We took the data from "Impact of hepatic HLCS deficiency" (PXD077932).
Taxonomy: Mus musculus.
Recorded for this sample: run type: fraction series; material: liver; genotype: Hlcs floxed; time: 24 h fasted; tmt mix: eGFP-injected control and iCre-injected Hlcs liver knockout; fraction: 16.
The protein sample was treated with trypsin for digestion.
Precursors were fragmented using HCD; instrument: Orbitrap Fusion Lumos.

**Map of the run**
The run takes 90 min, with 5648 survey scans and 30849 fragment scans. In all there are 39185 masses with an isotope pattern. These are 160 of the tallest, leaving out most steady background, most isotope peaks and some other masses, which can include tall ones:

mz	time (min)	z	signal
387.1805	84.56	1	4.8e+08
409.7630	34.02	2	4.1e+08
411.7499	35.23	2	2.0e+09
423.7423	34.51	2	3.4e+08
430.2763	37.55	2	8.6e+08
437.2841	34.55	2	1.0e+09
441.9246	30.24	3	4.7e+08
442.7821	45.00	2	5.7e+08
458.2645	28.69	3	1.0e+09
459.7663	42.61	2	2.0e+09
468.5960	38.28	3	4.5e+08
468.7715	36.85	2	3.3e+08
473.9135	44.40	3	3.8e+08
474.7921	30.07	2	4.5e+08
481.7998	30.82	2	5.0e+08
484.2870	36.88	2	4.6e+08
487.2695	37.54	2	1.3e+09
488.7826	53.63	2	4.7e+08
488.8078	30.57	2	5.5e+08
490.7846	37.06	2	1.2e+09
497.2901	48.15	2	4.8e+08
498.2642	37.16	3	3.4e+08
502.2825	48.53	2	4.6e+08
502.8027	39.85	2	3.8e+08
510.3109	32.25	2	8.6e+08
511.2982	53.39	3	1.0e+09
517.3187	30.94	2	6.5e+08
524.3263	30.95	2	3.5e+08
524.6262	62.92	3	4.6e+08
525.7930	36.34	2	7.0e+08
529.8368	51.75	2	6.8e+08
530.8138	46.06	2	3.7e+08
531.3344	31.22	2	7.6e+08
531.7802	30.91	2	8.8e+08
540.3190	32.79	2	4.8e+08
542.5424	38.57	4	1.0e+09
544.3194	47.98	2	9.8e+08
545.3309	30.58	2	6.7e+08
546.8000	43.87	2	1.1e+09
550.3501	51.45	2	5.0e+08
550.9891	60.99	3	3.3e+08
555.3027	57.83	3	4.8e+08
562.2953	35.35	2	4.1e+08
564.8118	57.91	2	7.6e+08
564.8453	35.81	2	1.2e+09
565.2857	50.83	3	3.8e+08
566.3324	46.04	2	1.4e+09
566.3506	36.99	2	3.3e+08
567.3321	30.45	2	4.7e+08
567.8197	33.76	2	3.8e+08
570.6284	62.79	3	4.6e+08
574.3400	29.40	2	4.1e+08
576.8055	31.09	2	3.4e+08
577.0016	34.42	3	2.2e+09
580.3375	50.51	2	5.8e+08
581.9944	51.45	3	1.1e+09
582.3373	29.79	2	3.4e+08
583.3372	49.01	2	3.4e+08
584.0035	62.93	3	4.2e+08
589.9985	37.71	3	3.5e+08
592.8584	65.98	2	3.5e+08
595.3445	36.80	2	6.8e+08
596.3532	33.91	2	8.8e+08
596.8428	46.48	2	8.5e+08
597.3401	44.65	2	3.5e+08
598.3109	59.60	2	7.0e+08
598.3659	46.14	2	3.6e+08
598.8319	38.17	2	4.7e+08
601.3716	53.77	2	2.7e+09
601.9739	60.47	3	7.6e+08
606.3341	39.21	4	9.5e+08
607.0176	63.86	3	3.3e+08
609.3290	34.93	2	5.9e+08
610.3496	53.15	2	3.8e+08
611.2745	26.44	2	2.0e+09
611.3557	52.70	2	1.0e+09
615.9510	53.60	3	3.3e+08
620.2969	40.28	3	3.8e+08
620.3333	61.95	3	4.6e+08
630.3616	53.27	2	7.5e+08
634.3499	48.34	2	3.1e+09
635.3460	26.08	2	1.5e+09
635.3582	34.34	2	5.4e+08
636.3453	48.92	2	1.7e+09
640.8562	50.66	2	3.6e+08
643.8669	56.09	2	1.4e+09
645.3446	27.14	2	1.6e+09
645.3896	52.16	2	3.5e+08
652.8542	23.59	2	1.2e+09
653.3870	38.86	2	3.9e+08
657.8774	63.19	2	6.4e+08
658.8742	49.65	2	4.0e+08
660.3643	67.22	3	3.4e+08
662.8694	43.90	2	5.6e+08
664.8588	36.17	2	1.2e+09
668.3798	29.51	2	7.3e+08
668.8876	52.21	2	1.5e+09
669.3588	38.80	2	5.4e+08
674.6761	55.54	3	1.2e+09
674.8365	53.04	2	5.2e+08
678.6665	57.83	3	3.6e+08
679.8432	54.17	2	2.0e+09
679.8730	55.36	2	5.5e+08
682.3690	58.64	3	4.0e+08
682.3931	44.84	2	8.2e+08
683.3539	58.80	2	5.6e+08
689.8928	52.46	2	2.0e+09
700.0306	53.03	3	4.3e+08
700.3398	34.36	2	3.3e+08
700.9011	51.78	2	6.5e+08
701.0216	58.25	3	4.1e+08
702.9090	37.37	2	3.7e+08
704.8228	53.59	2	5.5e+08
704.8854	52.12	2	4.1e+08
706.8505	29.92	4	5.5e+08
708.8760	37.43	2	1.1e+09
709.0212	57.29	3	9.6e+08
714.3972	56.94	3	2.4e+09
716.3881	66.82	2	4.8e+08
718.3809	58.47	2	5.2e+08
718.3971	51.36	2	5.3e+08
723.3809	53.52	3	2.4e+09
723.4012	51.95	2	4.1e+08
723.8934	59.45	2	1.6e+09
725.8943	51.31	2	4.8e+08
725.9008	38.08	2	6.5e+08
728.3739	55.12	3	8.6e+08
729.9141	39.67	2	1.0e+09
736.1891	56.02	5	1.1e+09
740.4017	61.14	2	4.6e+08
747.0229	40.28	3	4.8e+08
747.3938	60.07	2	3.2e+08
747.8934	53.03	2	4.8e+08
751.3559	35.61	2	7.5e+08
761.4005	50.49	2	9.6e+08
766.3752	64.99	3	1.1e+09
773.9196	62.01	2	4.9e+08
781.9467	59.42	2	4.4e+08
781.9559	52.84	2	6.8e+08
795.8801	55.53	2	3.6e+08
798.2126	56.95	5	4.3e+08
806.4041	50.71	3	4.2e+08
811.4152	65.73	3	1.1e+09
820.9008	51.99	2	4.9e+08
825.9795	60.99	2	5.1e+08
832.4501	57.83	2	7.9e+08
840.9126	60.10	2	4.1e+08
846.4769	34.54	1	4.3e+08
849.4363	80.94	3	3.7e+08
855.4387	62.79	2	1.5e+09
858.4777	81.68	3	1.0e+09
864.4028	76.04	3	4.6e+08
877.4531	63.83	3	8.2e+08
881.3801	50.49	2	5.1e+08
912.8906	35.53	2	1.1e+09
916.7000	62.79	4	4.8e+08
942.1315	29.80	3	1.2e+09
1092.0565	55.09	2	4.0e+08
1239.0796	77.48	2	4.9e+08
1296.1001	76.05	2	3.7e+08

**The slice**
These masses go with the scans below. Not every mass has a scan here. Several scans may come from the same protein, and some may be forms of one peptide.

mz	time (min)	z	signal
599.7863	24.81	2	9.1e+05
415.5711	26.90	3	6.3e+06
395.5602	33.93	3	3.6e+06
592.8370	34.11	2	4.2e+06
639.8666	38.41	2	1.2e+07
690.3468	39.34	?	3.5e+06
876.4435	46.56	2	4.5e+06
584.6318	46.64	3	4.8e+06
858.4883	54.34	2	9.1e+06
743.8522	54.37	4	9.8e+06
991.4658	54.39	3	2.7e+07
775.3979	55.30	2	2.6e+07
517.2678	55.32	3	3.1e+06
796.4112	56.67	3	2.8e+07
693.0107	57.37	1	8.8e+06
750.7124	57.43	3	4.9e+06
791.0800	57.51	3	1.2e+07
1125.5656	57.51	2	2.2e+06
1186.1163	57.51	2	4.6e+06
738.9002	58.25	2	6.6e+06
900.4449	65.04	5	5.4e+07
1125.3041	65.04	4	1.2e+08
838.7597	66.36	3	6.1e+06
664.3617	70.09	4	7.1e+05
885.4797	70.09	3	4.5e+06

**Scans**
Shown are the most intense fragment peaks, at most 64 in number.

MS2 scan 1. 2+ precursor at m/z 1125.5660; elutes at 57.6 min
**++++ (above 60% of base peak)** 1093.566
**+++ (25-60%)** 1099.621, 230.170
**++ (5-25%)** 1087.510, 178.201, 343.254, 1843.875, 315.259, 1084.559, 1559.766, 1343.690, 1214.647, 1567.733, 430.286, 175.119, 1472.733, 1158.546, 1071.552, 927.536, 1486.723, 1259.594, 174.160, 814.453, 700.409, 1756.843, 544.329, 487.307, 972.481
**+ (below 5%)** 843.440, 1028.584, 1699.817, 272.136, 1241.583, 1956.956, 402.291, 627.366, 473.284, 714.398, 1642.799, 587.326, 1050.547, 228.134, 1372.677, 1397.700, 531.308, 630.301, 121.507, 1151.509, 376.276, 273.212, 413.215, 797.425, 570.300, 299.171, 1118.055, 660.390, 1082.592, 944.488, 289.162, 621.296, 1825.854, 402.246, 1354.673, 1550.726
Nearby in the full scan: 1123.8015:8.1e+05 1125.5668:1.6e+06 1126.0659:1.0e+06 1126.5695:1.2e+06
Candidates, best first:
1) [+229.1629]-LSGGM[+15.9949]SEEDATLNLNAINR (0.99)
Protein: Fructose-bisphosphate aldolase B (Aldob, Q91Y97)
Peaks accounted for: 175.119 y1+, 289.162 y2+, 402.246 y3+, 473.284 y4+, 587.326 y5+, 700.409 y6+, 814.453 y7+, 927.536 y8+, 1028.584 y9+, 1099.621 y10+, 1214.647 y11+, 1343.690 y12+, 1472.733 y13+, 1559.766 y14+, 343.254 b1+, 430.286 b2+, 487.307 b3+, 544.329 b4+, 1151.509 b9+, 1550.726 b13+, 272.136 y2-NH3+, 570.300 y5-NH3+, 797.425 y7-NH3+, 1082.592 y10-NH3+, 1642.799 y15-CH4SO+, 1699.817 y16-CH4SO+, 1756.843 y17-CH4SO+, 1843.875 y18-CH4SO+, 627.366 b5-CH4SO+, 714.398 b6-CH4SO+, 843.440 b7-CH4SO+, 972.481 b8-CH4SO+, 1087.510 b9-CH4SO+, 1158.546 b10-CH4SO+, 1259.594 b11-CH4SO+, 1372.677 b12-CH4SO+, 1486.723 b13-CH4SO+, 315.259 a1+, 402.291 a2+, 1093.566 prec-CH4SO++, 299.171 internal LNA, 413.215 internal NLNA, 230.170 tag ion

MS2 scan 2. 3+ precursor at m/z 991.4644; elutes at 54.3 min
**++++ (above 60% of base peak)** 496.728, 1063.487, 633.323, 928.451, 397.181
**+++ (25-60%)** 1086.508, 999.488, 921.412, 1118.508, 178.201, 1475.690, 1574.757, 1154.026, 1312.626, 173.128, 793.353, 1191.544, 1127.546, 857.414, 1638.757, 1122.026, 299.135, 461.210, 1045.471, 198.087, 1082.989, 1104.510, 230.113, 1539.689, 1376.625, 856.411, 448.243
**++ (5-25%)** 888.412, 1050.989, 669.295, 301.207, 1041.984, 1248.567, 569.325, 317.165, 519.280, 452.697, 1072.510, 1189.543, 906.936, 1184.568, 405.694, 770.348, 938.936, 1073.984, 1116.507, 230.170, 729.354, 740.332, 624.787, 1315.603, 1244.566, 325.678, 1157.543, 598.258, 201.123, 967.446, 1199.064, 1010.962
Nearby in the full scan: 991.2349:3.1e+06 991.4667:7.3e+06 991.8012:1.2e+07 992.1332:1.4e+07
Candidates, best first:
1) [+229.1629]-AM[+15.9949]ANC[+57.0215]QAAQGQYVHTGSSGAAATQSLF (0.99)
Protein: Fructose-bisphosphate aldolase B (Aldob, Q91Y97)
Peaks accounted for: 301.207 b1+, 448.243 b2+, 519.280 b3+, 633.323 b4+, 793.353 b5+, 921.412 b6+, 1063.487 b8+, 1191.544 b9+, 1248.567 b10+, 1376.625 b11+, 1539.689 b12+, 1638.757 b13+, 888.412 b14++, 938.936 b15++, 967.446 b16++, 1010.962 b17++, 1082.989 b19++, 1118.508 b20++, 1154.026 b21++, 1189.543 b22++, 569.325 b4-CH4SO+, 729.354 b5-CH4SO+, 857.414 b6-CH4SO+, 928.451 b7-CH4SO+, 999.488 b8-CH4SO+, 1045.471 b8-H2O+, 1127.546 b9-CH4SO+, 1184.568 b10-CH4SO+, 1312.626 b11-CH4SO+, 1475.690 b12-CH4SO+, 1574.757 b13-CH4SO+, 1073.984 b19-H2O++, 230.170 tag ion

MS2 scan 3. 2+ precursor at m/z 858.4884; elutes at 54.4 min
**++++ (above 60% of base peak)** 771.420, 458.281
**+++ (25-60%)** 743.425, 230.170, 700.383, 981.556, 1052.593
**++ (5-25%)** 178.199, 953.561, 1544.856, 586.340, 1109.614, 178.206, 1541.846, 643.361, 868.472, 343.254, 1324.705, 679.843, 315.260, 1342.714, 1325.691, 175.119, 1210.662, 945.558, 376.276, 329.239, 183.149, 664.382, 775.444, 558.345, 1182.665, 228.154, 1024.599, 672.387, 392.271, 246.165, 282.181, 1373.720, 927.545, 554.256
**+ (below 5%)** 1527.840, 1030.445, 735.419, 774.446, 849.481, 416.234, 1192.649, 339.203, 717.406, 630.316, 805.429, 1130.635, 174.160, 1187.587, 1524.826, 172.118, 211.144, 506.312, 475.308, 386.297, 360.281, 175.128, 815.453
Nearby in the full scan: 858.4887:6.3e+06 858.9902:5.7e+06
Candidates, best first: unidentified

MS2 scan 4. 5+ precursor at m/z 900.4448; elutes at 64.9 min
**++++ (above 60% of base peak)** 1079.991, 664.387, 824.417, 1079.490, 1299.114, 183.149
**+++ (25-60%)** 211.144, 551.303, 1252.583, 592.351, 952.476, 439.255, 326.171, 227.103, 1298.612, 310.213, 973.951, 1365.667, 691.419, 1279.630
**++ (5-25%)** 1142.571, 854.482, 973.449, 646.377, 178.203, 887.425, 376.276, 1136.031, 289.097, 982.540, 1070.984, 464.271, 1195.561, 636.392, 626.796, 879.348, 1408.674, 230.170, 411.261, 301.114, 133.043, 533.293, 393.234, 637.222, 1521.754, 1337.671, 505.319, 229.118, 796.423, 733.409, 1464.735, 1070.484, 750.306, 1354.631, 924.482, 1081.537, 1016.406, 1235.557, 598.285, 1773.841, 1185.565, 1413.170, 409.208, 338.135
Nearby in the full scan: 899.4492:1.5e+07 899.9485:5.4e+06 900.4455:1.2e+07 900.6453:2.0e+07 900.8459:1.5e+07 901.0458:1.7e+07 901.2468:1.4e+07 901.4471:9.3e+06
Candidates, best first:
1) [+229.1629]-YASIC[+57.0215]QQN[+0.9840]GLVPIVEPEVLPDGDHDLEHC[+57.0215]QYVSEK[+229.1629] (0.90)
2) [+229.1629]-YASIC[+57.0215]QQ[+0.9840]NGLVPIVEPEVLPDGDHDLEHC[+57.0215]QYVSEK[+229.1629] (0.05)
Protein: Fructose-bisphosphate aldolase B (Aldob, Q91Y97)
Peaks accounted for, taking the likeliest candidate: 376.276 y1+, 505.319 y2+, 592.351 y3+, 691.419 y4+, 854.482 y5+, 982.540 y6+, 1142.571 y7+, 1279.630 y8+, 1408.674 y9+, 1521.754 y10+, 1773.841 y12+, 887.425 y12++, 973.449 y14++, 1079.490 y16++, 1136.031 y17++, 1185.565 y18++, 1298.612 y20++, 393.234 b1+, 464.271 b2+, 551.303 b3+, 664.387 b4+, 824.417 b5+, 952.476 b6+, 1195.561 b8+, 1252.583 b9+, 1365.667 b10+, 1464.735 b11+, 1070.484 y16-H2O++, 1070.984 y16-NH3++, 1354.631 y21-NH3++, 533.293 b3-H2O+, 646.377 b4-H2O+, 1235.557 b9-NH3+, 636.392 a4+, 796.423 a5+, 924.482 a6+, 1337.671 a10+, 183.149 internal PI-CO, 211.144 internal PI, 227.103 internal EP, 229.118 internal VE, 289.097 internal C[+57.0215]Q, 301.114 internal QN[+0.9840]G, 310.213 internal LVP, 326.171 internal VEP, 439.255 internal PIVE, 637.222 internal PDGDHD, 133.043 C(cam) immonium, 230.170 tag ion, 973.951 y14++ iso1, 1079.991 y16++ iso1, 1299.114 y20++ iso1

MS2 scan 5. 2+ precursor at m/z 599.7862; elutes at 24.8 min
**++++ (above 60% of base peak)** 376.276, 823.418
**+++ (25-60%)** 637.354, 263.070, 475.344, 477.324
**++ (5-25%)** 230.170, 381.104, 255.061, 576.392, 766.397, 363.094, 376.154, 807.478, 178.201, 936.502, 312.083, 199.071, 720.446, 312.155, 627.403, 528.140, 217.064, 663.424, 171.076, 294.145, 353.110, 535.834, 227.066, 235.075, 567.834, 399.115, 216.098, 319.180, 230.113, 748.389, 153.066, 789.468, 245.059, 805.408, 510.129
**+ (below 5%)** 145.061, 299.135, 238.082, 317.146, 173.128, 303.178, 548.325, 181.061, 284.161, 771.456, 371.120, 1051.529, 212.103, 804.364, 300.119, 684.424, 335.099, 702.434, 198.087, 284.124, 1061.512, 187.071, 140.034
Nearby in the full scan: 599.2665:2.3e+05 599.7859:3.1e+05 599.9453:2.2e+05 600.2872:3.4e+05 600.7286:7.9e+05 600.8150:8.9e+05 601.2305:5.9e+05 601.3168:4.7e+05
Candidates, best first:
1) M[+15.9949]DLGEC[+57.0215]TK[+229.1629] (0.99)
Protein: Putative RNA-binding protein Luc7-like 1 (Luc7l, Q9CYI4)
Peaks accounted for: 376.276 y1+, 477.324 y2+, 637.354 y3+, 766.397 y4+, 823.418 y5+, 936.502 y6+, 1051.529 y7+, 263.070 b2+, 376.154 b3+, 748.389 y4-H2O+, 805.408 y5-H2O+, 199.071 b2-CH4SO+, 245.059 b2-H2O+, 312.155 b3-CH4SO+, 235.075 a2+, 187.071 internal GE, 230.170 tag ion

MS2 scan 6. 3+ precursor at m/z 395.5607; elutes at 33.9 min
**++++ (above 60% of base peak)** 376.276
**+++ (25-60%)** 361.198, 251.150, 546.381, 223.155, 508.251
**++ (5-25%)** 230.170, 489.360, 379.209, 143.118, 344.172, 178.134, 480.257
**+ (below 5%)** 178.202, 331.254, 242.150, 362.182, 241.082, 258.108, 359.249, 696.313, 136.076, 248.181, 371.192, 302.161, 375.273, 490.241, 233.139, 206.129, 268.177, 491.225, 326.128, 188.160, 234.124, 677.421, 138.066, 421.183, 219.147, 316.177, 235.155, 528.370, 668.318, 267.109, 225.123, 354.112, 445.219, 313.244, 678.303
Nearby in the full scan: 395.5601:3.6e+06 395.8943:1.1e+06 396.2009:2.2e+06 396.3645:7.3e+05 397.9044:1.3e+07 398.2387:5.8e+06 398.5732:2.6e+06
Candidates, best first:
1) HLQEMGLK[+229.1629] (0.99)
Protein: Alanine--glyoxylate aminotransferase (Agxt, O35423)
Peaks accounted for: 376.276 y1+, 489.360 y2+, 546.381 y3+, 677.421 y4+, 251.150 b2+, 379.209 b3+, 508.251 b4+, 696.313 b6+, 359.249 y1-NH3+, 528.370 y3-H2O+, 233.139 b2-H2O+, 361.198 b3-H2O+, 362.182 b3-NH3+, 490.241 b4-H2O+, 491.225 b4-NH3+, 678.303 b6-H2O+, 223.155 a2+, 480.257 a4+, 668.318 a6+, 242.150 internal LQ, 258.108 internal QE, 371.192 internal LQE, 230.170 tag ion

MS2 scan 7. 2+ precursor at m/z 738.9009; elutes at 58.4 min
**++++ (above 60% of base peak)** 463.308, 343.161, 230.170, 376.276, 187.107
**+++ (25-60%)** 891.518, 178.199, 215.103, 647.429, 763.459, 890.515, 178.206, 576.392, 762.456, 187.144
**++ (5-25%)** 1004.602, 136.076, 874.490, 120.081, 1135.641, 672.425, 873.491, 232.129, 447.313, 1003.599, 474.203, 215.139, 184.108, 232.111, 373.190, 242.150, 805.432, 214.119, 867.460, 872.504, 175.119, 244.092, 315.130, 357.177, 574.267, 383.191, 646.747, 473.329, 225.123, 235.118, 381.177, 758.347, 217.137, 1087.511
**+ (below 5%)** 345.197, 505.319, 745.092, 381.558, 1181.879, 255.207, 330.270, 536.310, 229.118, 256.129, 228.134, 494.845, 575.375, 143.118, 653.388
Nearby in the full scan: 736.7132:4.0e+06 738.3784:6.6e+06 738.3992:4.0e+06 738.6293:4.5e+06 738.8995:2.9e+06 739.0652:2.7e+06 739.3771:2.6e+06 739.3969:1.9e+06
Candidates, best first:
1) DVQMLQDAISK[+229.1629] (0.99)
Protein: Hsp90 co-chaperone Cdc37 (Cdc37, Q61081)
Peaks accounted for: 376.276 y1+, 463.308 y2+, 576.392 y3+, 647.429 y4+, 762.456 y5+, 890.515 y6+, 1003.599 y7+, 215.103 b2+, 343.161 b3+, 474.203 b4+, 872.504 y6-H2O+, 873.491 y6-NH3+, 187.107 a2+, 228.134 internal VQ, 242.150 internal LQ, 244.092 internal QD, 315.130 internal QDA, 357.177 internal LQD, 373.190 internal QML, 230.170 tag ion

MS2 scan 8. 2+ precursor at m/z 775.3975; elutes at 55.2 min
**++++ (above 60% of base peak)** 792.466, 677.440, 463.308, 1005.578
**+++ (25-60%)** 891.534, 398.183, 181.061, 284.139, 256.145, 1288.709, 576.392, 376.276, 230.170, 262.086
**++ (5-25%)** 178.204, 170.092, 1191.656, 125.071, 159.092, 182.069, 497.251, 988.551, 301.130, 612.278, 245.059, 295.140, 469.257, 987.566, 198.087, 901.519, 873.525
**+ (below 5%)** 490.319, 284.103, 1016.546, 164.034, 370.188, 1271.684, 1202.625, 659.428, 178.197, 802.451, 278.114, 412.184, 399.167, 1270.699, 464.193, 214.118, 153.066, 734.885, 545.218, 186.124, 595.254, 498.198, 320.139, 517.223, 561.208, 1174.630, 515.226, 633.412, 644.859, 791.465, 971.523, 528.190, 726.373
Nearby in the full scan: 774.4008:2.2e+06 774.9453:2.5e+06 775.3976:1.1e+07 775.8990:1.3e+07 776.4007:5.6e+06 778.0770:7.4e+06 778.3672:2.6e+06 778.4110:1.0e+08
Candidates, best first:
1) NM[+15.9949]PWNVDTLSK[+229.1629] (0.99)
Protein: Hsp90 co-chaperone Cdc37 (Cdc37, Q61081)
Peaks accounted for: 376.276 y1+, 463.308 y2+, 576.392 y3+, 677.440 y4+, 792.466 y5+, 891.534 y6+, 1005.578 y7+, 1191.656 y8+, 1288.709 y9+, 644.859 y9++, 262.086 b2+, 545.218 b4+, 659.428 y4-H2O+, 873.525 y6-H2O+, 987.566 y7-H2O+, 988.551 y7-NH3+, 1174.630 y8-NH3+, 1270.699 y9-H2O+, 1271.684 y9-NH3+, 198.087 b2-CH4SO+, 245.059 b2-NH3+, 295.140 b3-CH4SO+, 528.190 b4-NH3+, 517.223 a4+, 186.124 internal NV-CO, 214.118 internal NV, 256.145 internal PW-CO, 284.139 internal PW, 301.130 internal WN, 398.183 internal PWN, 497.251 internal PWNV, 515.226 internal WNVD, 612.278 internal PWNVD, 159.092 W immonium, 230.170 tag ion

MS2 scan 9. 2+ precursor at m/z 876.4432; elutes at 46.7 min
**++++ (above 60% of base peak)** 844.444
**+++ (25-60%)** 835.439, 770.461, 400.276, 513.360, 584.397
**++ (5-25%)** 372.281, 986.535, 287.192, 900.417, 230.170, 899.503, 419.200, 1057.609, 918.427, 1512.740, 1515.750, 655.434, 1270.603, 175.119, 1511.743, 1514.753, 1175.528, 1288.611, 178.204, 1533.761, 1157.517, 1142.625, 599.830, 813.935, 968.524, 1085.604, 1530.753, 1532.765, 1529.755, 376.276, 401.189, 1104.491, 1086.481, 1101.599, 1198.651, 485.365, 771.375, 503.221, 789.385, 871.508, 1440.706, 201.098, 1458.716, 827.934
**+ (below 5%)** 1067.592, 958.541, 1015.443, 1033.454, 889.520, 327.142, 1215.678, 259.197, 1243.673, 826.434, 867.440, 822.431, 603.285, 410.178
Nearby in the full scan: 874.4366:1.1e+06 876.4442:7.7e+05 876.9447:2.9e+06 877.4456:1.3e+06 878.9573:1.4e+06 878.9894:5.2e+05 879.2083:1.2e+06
Candidates, best first:
1) [+229.1629]-GILAADESVGTM[+31.9898]GNR (0.90)
Protein: Fructose-bisphosphate aldolase B (Aldob, Q91Y97)
Peaks accounted for: 175.119 y1+, 287.192 b1+, 400.276 b2+, 513.360 b3+, 584.397 b4+, 655.434 b5+, 770.461 b6+, 899.503 b7+, 986.535 b8+, 1085.604 b9+, 1142.625 b10+, 1243.673 b11+, 968.524 b8-H2O+, 1067.592 b9-H2O+, 259.197 a1+, 372.281 a2+, 485.365 a3+, 871.508 a7+, 958.541 a8+, 1057.609 a9+, 1215.678 a11+, 867.440 prec-H2O++, 230.170 tag ion

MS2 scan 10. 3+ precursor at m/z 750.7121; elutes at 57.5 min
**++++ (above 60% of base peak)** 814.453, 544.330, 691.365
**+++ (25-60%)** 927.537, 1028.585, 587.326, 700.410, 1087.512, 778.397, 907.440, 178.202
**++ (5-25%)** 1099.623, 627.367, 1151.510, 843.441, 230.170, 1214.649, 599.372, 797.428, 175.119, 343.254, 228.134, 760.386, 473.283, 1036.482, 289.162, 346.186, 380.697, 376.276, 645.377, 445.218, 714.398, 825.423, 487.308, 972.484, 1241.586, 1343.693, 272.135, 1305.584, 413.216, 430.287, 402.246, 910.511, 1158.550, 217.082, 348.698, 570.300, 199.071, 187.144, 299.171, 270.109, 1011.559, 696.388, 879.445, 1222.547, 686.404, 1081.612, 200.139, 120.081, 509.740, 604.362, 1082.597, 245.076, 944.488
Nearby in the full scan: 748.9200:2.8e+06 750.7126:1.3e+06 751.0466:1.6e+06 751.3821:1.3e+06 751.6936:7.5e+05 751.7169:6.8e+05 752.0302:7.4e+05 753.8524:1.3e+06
The same neutral mass as scan 1, at another charge and at about the same time. The peaks in common include that scan's y5+, y6+, y7+, y8+, y9+, y10+, y11+ and y12+.
Candidates, best first:
1) [+229.1629]-LSGGM[+15.9949]SEEDATLNLNAINR (0.99)
Protein: Fructose-bisphosphate aldolase B (Aldob, Q91Y97)
Peaks accounted for: 175.119 y1+, 289.162 y2+, 402.246 y3+, 473.283 y4+, 587.326 y5+, 700.410 y6+, 814.453 y7+, 927.537 y8+, 1028.585 y9+, 1099.623 y10+, 1214.649 y11+, 1343.693 y12+, 343.254 b1+, 430.287 b2+, 487.308 b3+, 544.330 b4+, 691.365 b5+, 778.397 b6+, 907.440 b7+, 1036.482 b8+, 1151.510 b9+, 1222.547 b10+, 272.135 y2-NH3+, 570.300 y5-NH3+, 797.428 y7-NH3+, 910.511 y8-NH3+, 1011.559 y9-NH3+, 1081.612 y10-H2O+, 1082.597 y10-NH3+, 627.367 b5-CH4SO+, 714.398 b6-CH4SO+, 760.386 b6-H2O+, 843.441 b7-CH4SO+, 972.484 b8-CH4SO+, 1087.512 b9-CH4SO+, 1158.550 b10-CH4SO+, 1305.584 b11-H2O+, 879.445 a7+, 199.071 internal SE-H2O, 200.139 internal LN-CO, 217.082 internal SE, 228.134 internal LN, 245.076 internal ED, 299.171 internal LNA, 413.216 internal NLNA, 230.170 tag ion

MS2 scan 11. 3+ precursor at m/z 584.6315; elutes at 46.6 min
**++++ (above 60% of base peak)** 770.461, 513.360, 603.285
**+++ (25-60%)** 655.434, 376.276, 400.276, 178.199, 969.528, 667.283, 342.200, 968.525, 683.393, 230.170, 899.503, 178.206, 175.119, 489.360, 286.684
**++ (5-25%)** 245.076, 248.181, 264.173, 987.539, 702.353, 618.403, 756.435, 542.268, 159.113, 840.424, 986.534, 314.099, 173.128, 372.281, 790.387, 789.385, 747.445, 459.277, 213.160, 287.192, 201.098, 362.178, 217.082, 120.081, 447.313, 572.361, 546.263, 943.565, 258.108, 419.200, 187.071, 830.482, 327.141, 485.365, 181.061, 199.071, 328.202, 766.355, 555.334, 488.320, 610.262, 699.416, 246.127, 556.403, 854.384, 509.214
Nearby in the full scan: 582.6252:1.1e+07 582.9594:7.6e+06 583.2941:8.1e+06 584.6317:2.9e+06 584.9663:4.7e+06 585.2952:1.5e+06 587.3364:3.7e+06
Same neutral mass as scan 9, in a different charge state and at about the same time. The peaks in common include scan 9's b1+, b2+, b3+, b5+, b6+, b7+, b8+ and y1+.
Candidates, best first:
1) [+229.1629]-GILAADESVGTM[+31.9898]GNR (0.85)
Protein: Fructose-bisphosphate aldolase B (Aldob, Q91Y97)
Peaks accounted for: 175.119 y1+, 509.214 y4+, 610.262 y5+, 667.283 y6+, 766.355 y7+, 287.192 b1+, 400.276 b2+, 513.360 b3+, 655.434 b5+, 770.461 b6+, 899.503 b7+, 986.534 b8+, 968.525 b8-H2O+, 372.281 a2+, 485.365 a3+, 258.108 internal AAD, 230.170 tag ion, 987.539 b8+ iso1

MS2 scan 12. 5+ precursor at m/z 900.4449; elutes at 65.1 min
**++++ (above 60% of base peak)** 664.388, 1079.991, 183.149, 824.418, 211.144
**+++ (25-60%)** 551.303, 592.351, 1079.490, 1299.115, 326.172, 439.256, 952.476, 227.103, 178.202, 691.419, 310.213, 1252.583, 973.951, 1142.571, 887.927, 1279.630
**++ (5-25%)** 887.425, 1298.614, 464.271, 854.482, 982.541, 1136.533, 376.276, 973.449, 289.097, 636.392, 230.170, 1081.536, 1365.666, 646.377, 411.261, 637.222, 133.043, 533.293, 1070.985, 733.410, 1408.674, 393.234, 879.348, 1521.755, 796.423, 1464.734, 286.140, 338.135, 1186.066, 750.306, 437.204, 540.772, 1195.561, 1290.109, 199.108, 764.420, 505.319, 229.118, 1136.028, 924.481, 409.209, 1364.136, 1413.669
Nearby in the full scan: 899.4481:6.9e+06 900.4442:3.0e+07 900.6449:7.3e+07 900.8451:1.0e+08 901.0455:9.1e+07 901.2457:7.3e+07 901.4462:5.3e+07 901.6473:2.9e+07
The same precursor as scan 4 and at about the same time. The peaks in common include scan 4's y8+, y9+, y10+, y12++, y14++, y16++, y17++ and y20++.
Candidates, best first:
1) [+229.1629]-YASIC[+57.0215]QQN[+0.9840]GLVPIVEPEVLPDGDHDLEHC[+57.0215]QYVSEK[+229.1629] (0.95)
Protein: Fructose-bisphosphate aldolase B (Aldob, Q91Y97)
Peaks accounted for: 376.276 y1+, 505.319 y2+, 592.351 y3+, 691.419 y4+, 854.482 y5+, 982.541 y6+, 1142.571 y7+, 1279.630 y8+, 1408.674 y9+, 1521.755 y10+, 887.425 y12++, 973.449 y14++, 1079.490 y16++, 1136.028 y17++, 1298.614 y20++, 393.234 b1+, 464.271 b2+, 551.303 b3+, 664.388 b4+, 824.418 b5+, 952.476 b6+, 1195.561 b8+, 1252.583 b9+, 1365.666 b10+, 1464.734 b11+, 1070.985 y16-NH3++, 1290.109 y20-NH3++, 533.293 b3-H2O+, 646.377 b4-H2O+, 636.392 a4+, 796.423 a5+, 924.481 a6+, 183.149 internal PI-CO, 199.108 internal EP-CO, 211.144 internal PI, 227.103 internal EP, 229.118 internal VE, 286.140 internal N[+0.9840]GL, 289.097 internal C[+57.0215]Q, 310.213 internal LVP, 326.172 internal VEP, 439.256 internal PIVE, 637.222 internal PDGDHD, 133.043 C(cam) immonium, 230.170 tag ion, 887.927 y12++ iso1, 973.951 y14++ iso1, 1079.991 y16++ iso1, 1136.533 y17++ iso1, 1299.115 y20++ iso1

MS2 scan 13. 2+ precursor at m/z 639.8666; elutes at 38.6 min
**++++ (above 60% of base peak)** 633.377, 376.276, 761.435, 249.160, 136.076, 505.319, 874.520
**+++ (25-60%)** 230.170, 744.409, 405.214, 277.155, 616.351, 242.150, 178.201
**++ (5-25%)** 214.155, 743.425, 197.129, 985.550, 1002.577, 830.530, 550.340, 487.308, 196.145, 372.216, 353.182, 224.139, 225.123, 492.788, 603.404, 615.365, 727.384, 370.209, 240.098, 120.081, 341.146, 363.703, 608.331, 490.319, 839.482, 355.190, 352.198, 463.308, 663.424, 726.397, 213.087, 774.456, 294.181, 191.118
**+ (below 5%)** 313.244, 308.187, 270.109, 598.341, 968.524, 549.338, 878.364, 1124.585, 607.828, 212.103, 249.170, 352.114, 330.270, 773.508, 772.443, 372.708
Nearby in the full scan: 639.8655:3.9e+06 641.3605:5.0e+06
Candidates, best first:
1) YLQLQQEK[+229.1629] (0.99)
Protein: Golgi integral membrane protein 4 (Golim4, Q8BXA1)
Peaks accounted for: 376.276 y1+, 505.319 y2+, 633.377 y3+, 761.435 y4+, 874.520 y5+, 1002.577 y6+, 277.155 b2+, 405.214 b3+, 487.308 y2-H2O+, 615.365 y3-H2O+, 616.351 y3-NH3+, 743.425 y4-H2O+, 744.409 y4-NH3+, 372.216 y4-H2O++, 372.708 y4-NH3++, 985.550 y6-NH3+, 492.788 y6-H2O++, 249.160 a2+, 214.155 internal LQ-CO, 242.150 internal LQ, 370.209 internal QLQ, 136.076 Y immonium, 230.170 tag ion

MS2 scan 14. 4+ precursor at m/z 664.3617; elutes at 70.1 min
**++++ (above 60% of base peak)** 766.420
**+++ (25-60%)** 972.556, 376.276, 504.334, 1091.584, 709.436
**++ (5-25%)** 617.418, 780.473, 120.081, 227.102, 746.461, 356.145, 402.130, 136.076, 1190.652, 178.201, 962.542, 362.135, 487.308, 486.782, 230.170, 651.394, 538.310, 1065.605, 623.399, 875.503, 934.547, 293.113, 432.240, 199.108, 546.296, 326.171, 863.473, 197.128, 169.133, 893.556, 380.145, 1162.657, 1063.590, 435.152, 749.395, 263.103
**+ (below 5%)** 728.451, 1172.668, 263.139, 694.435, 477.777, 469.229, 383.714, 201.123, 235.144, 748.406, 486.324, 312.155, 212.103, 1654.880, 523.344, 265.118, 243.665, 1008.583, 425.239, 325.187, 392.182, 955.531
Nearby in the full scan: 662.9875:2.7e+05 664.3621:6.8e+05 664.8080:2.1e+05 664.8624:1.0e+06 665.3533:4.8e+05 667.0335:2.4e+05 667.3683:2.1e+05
Candidates, best first:
1) RLGPGGLDPVEVYESLPEELQK[+229.1629] (0.99)
Protein: Hsp90 co-chaperone Cdc37 (Cdc37, Q61081)
Peaks accounted for: 376.276 y1+, 504.334 y2+, 617.418 y3+, 746.461 y4+, 875.503 y5+, 972.556 y6+, 486.782 y6++, 1172.668 y8+, 538.310 b6+, 651.394 b7+, 766.420 b8+, 383.714 b8++, 863.473 b9+, 432.240 b9++, 962.542 b10+, 1091.584 b11+, 546.296 b11++, 1190.652 b12+, 486.324 y2-H2O+, 487.308 y2-NH3+, 728.451 y4-H2O+, 955.531 y6-NH3+, 477.777 y6-H2O++, 748.406 b8-H2O+, 749.395 b8-NH3+, 623.399 a7+, 934.547 a10+, 1063.590 a11+, 1162.657 a12+, 169.133 internal PV-CO, 197.128 internal PV, 199.108 internal PE-CO, 201.123 internal SL, 212.103 internal GPG, 227.102 internal PE, 235.144 internal VY-CO, 263.139 internal VY, 265.118 internal YE-CO, 293.113 internal YE, 312.155 internal DPV, 325.187 internal LGPG, 326.171 internal LDP, 356.145 internal PEE, 362.135 internal YES-H2O, 380.145 internal YES, 392.182 internal EVY, 425.239 internal LDPV, 469.229 internal LPEE, 136.076 Y immonium, 230.170 tag ion

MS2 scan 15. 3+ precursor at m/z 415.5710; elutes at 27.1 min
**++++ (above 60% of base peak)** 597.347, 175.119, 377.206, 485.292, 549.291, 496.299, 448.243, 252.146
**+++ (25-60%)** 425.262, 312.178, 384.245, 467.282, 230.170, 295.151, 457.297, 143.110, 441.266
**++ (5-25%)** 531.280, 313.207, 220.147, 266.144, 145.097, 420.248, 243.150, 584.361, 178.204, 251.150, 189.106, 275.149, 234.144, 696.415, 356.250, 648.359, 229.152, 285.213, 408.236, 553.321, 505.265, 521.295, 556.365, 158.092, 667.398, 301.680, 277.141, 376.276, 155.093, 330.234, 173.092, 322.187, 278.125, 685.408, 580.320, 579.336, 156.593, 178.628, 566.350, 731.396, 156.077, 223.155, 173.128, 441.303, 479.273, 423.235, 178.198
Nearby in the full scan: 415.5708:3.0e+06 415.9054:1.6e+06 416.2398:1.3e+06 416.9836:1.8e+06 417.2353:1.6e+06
Candidates, best first:
1) [+229.1629]-M[+15.9949]ATVTALHR (0.99)
Protein: Fructose-bisphosphate aldolase B (Aldob, Q91Y97)
Peaks accounted for: 175.119 y1+, 312.178 y2+, 156.593 y2++, 425.262 y3+, 496.299 y4+, 597.347 y5+, 696.415 y6+, 377.206 b1+, 448.243 b2+, 549.291 b3+, 648.359 b4+, 158.092 y1-NH3+, 295.151 y2-NH3+, 408.236 y3-NH3+, 479.273 y4-NH3+, 579.336 y5-H2O+, 580.320 y5-NH3+, 384.245 b2-CH4SO+, 485.292 b3-CH4SO+, 531.280 b3-H2O+, 584.361 b4-CH4SO+, 685.408 b5-CH4SO+, 731.396 b5-H2O+, 420.248 a2+, 521.295 a3+, 145.097 internal AT-CO, 173.092 internal AT, 223.155 internal LH-CO, 251.150 internal LH, 322.187 internal ALH, 423.235 internal TALH, 230.170 tag ion

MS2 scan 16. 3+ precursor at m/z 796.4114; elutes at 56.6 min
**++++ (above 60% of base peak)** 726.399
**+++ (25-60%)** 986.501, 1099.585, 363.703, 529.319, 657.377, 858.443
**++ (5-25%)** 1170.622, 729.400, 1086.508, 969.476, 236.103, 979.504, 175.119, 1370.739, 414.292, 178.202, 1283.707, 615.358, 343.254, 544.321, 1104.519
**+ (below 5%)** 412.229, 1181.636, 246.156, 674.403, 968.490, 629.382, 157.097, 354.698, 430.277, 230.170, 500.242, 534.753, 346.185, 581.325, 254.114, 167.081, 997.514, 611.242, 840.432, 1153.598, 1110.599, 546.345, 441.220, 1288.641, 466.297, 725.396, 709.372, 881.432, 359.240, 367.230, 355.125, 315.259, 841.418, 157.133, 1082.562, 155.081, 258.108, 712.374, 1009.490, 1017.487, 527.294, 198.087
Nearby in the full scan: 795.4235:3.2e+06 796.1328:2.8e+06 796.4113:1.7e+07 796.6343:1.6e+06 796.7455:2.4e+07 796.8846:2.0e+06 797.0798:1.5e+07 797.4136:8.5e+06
Candidates, best first:
1) [+229.1629]-IADQC[+57.0215]P[+15.9949]SSLAIQENANALAR (0.75)
Protein: Fructose-bisphosphate aldolase B (Aldob, Q91Y97), if the peptide is right
Peaks accounted for: 175.119 y1+, 246.156 y2+, 359.240 y3+, 430.277 y4+, 544.321 y5+, 615.358 y6+, 729.400 y7+, 858.443 y8+, 986.501 y9+, 1099.585 y10+, 1170.622 y11+, 1283.707 y12+, 1370.739 y13+, 343.254 b1+, 414.292 b2+, 529.319 b3+, 657.377 b4+, 1017.487 b7+, 1104.519 b8+, 1288.641 b10+, 527.294 y5-NH3+, 712.374 y7-NH3+, 840.432 y8-H2O+, 841.418 y8-NH3+, 968.490 y9-H2O+, 969.476 y9-NH3+, 1082.562 y10-NH3+, 1153.598 y11-NH3+, 1086.508 b8-H2O+, 315.259 a1+, 629.382 a4+, 258.108 internal QE, 230.170 tag ion

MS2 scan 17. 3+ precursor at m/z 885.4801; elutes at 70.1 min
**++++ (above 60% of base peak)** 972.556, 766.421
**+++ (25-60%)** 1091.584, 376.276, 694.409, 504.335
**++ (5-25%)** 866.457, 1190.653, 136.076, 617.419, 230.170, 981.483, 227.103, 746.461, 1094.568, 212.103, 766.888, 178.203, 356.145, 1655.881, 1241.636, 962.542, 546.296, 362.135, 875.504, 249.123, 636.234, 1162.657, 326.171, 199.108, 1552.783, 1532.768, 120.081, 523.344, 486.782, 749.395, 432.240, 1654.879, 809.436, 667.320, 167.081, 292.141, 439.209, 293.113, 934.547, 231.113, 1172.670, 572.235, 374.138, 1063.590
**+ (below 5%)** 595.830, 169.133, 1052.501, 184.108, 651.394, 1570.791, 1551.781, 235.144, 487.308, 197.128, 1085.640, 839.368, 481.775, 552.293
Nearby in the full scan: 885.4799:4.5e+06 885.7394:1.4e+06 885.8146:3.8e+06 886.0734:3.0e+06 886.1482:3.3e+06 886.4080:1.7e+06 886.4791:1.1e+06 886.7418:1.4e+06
Same neutral mass as scan 14, at another charge and at about the same time. The peaks in common include that scan's y1+, y2+, y3+, y4+, y5+, y6+, y6++ and y8+.
Candidates, best first:
1) RLGPGGLDPVEVYESLPEELQK[+229.1629] (0.99)
Protein: Hsp90 co-chaperone Cdc37 (Cdc37, Q61081)
Peaks accounted for: 376.276 y1+, 504.335 y2+, 617.419 y3+, 746.461 y4+, 875.504 y5+, 972.556 y6+, 486.782 y6++, 1085.640 y7+, 1172.670 y8+, 651.394 b7+, 766.421 b8+, 432.240 b9++, 962.542 b10+, 481.775 b10++, 1091.584 b11+, 546.296 b11++, 1190.653 b12+, 595.830 b12++, 487.308 y2-NH3+, 749.395 b8-NH3+, 1551.781 b15-H2O+, 934.547 a10+, 1063.590 a11+, 1162.657 a12+, 169.133 internal PV-CO, 197.128 internal PV, 199.108 internal PE-CO, 212.103 internal GPG, 227.103 internal PE, 293.113 internal YE, 326.171 internal LDP, 356.145 internal PEE, 136.076 Y immonium, 230.170 tag ion, 1552.783 b15-H2O+ iso1

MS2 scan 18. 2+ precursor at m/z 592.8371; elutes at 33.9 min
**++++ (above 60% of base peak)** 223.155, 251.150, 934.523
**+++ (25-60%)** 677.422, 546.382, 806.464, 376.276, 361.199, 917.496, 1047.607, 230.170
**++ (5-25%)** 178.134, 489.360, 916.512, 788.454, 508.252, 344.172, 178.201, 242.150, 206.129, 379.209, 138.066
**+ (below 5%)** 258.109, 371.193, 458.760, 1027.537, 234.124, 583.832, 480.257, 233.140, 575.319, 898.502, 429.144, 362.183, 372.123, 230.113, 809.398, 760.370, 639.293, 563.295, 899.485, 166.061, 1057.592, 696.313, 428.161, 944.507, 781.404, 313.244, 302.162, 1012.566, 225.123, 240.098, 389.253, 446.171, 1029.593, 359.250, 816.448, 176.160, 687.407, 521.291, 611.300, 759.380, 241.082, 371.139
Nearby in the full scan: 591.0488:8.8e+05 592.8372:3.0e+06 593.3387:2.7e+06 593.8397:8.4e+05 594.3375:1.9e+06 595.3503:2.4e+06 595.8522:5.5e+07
The same neutral mass as scan 6, at another charge and at about the same time. The peaks in common include scan 6's b2+, b3+, b4+, b6+, y1+, y2+, y3+ and y4+.
Candidates, best first:
1) HLQEMGLK[+229.1629] (0.99)
Protein: Alanine--glyoxylate aminotransferase (Agxt, O35423)
Peaks accounted for: 376.276 y1+, 489.360 y2+, 546.382 y3+, 677.422 y4+, 806.464 y5+, 934.523 y6+, 1047.607 y7+, 251.150 b2+, 379.209 b3+, 508.252 b4+, 639.293 b5+, 696.313 b6+, 809.398 b7+, 359.250 y1-NH3+, 788.454 y5-H2O+, 916.512 y6-H2O+, 917.496 y6-NH3+, 458.760 y6-H2O++, 1029.593 y7-H2O+, 233.140 b2-H2O+, 361.199 b3-H2O+, 362.183 b3-NH3+, 223.155 a2+, 480.257 a4+, 611.300 a5+, 781.404 a7+, 583.832 prec-H2O++, 230.113 internal QE-CO, 240.098 internal QE-H2O, 242.150 internal LQ, 258.109 internal QE, 371.193 internal LQE, 446.171 internal QEMG, 230.170 tag ion

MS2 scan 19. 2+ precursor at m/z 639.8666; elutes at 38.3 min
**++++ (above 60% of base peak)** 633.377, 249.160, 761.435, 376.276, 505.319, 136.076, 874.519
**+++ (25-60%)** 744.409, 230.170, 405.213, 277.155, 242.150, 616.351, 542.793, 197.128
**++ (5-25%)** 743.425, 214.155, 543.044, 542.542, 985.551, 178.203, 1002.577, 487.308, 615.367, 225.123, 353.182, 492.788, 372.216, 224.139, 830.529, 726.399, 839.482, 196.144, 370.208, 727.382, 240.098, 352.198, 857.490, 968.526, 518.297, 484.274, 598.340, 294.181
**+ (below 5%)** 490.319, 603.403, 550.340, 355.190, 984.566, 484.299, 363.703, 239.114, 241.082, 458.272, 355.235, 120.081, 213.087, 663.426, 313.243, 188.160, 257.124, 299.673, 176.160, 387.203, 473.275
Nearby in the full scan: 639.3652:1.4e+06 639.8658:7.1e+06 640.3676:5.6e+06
The same precursor as scan 13 and at about the same time. The peaks in common include scan 13's b2+, b3+, y1+, y2+, y3+, y4+, y5+ and y6+.
Candidates, best first:
1) YLQLQQEK[+229.1629] (0.99)
Protein: Golgi integral membrane protein 4 (Golim4, Q8BXA1)
Peaks accounted for: 376.276 y1+, 505.319 y2+, 633.377 y3+, 761.435 y4+, 874.519 y5+, 1002.577 y6+, 277.155 b2+, 405.213 b3+, 518.297 b4+, 487.308 y2-H2O+, 615.367 y3-H2O+, 616.351 y3-NH3+, 743.425 y4-H2O+, 744.409 y4-NH3+, 372.216 y4-H2O++, 857.490 y5-NH3+, 984.566 y6-H2O+, 985.551 y6-NH3+, 492.788 y6-H2O++, 387.203 b3-H2O+, 249.160 a2+, 214.155 internal LQ-CO, 242.150 internal LQ, 257.124 internal QQ, 355.235 internal LQL, 370.208 internal QLQ, 136.076 Y immonium, 230.170 tag ion

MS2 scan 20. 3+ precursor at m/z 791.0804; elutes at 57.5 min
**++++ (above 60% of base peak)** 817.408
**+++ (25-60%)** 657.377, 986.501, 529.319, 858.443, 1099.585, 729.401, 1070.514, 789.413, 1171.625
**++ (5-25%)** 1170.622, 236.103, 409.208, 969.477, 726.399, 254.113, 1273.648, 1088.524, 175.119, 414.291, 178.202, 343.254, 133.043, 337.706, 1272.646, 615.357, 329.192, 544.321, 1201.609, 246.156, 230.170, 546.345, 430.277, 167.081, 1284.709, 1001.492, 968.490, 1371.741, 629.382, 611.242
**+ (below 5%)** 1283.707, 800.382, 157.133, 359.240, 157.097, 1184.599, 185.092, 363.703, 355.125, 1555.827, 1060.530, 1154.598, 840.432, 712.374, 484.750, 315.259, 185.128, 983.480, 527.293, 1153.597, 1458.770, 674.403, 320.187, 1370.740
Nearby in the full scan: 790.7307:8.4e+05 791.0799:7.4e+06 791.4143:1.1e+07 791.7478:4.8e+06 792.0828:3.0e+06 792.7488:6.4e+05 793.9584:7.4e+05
Candidates, best first:
1) [+229.1629]-IADQC[+57.0215]PSSLAIQENANALAR (0.99)
Protein: Fructose-bisphosphate aldolase B (Aldob, Q91Y97)
Peaks accounted for: 175.119 y1+, 246.156 y2+, 359.240 y3+, 430.277 y4+, 544.321 y5+, 615.357 y6+, 729.401 y7+, 858.443 y8+, 986.501 y9+, 1099.585 y10+, 1170.622 y11+, 1283.707 y12+, 1370.740 y13+, 343.254 b1+, 414.291 b2+, 529.319 b3+, 657.377 b4+, 817.408 b5+, 1001.492 b7+, 1088.524 b8+, 1201.609 b9+, 1272.646 b10+, 527.293 y5-NH3+, 712.374 y7-NH3+, 840.432 y8-H2O+, 968.490 y9-H2O+, 969.477 y9-NH3+, 484.750 y9-H2O++, 1153.597 y11-NH3+, 800.382 b5-NH3+, 983.480 b7-H2O+, 1070.514 b8-H2O+, 315.259 a1+, 629.382 a4+, 789.413 a5+, 1060.530 a8+, 157.097 internal PS-CO, 157.133 internal LA-CO, 167.081 internal PS-H2O, 185.092 internal PS, 185.128 internal LA, 133.043 C(cam) immonium, 230.170 tag ion, 1154.598 y11-NH3+ iso1, 1171.625 y11+ iso1, 1273.648 b10+ iso1, 1284.709 y12+ iso1

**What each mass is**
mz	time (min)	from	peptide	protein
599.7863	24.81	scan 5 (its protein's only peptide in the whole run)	M[+15.9949]DLGEC[+57.0215]TK[+229.1629]	Luc7l (rests on one peptide)
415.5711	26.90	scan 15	[+229.1629]-M[+15.9949]ATVTALHR	Aldob
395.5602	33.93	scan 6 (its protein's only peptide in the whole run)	HLQEMGLK[+229.1629]	Agxt (rests on one peptide)
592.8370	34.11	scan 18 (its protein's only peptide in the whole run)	HLQEMGLK[+229.1629]	Agxt (rests on one peptide)
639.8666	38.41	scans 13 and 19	YLQLQQEK[+229.1629]	Golim4
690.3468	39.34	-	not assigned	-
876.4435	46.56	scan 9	[+229.1629]-GILAADESVGTM[+31.9898]GNR	Aldob
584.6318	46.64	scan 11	[+229.1629]-GILAADESVGTM[+31.9898]GNR	Aldob
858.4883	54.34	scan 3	not assigned	-
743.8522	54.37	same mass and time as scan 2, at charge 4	[+229.1629]-AM[+15.9949]ANC[+57.0215]QAAQGQYVHTGSSGAAATQSLF	Aldob
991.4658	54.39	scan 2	[+229.1629]-AM[+15.9949]ANC[+57.0215]QAAQGQYVHTGSSGAAATQSLF	Aldob
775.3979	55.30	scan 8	NM[+15.9949]PWNVDTLSK[+229.1629]	Cdc37
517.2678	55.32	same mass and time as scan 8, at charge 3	NM[+15.9949]PWNVDTLSK[+229.1629]	Cdc37
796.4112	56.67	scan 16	[+229.1629]-IADQC[+57.0215]P[+15.9949]SSLAIQENANALAR (uncertain)	Aldob, if the peptide is right
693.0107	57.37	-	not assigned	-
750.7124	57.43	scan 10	[+229.1629]-LSGGM[+15.9949]SEEDATLNLNAINR	Aldob
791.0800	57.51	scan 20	[+229.1629]-IADQC[+57.0215]PSSLAIQENANALAR	Aldob
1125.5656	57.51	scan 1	[+229.1629]-LSGGM[+15.9949]SEEDATLNLNAINR	Aldob
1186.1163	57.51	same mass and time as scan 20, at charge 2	[+229.1629]-IADQC[+57.0215]PSSLAIQENANALAR	Aldob
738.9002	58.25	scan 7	DVQMLQDAISK[+229.1629]	Cdc37
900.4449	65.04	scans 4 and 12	[+229.1629]-YASIC[+57.0215]QQN[+0.9840]GLVPIVEPEVLPDGDHDLEHC[+57.0215]QYVSEK[+229.1629]	Aldob
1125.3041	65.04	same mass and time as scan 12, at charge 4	[+229.1629]-YASIC[+57.0215]QQN[+0.9840]GLVPIVEPEVLPDGDHDLEHC[+57.0215]QYVSEK[+229.1629]	Aldob
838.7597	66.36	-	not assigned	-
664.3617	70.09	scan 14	RLGPGGLDPVEVYESLPEELQK[+229.1629]	Cdc37
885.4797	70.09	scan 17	RLGPGGLDPVEVYESLPEELQK[+229.1629]	Cdc37

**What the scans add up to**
- Scans 1, 2, 4, 9, 10, 11, 12, 15 and 20: 6 peptides of Fructose-bisphosphate aldolase B (Aldob, Q91Y97). These scans cover residues 29-43, 154-208, 251-259, 271-289 and 332-358 of its 364 residues. Scan 16 may belong here too.
- Scans 7, 8, 14 and 17: 3 peptides of Hsp90 co-chaperone Cdc37 (Cdc37, Q61081). These scans cover residues 112-122, 287-308 and 314-324 of its 379 residues.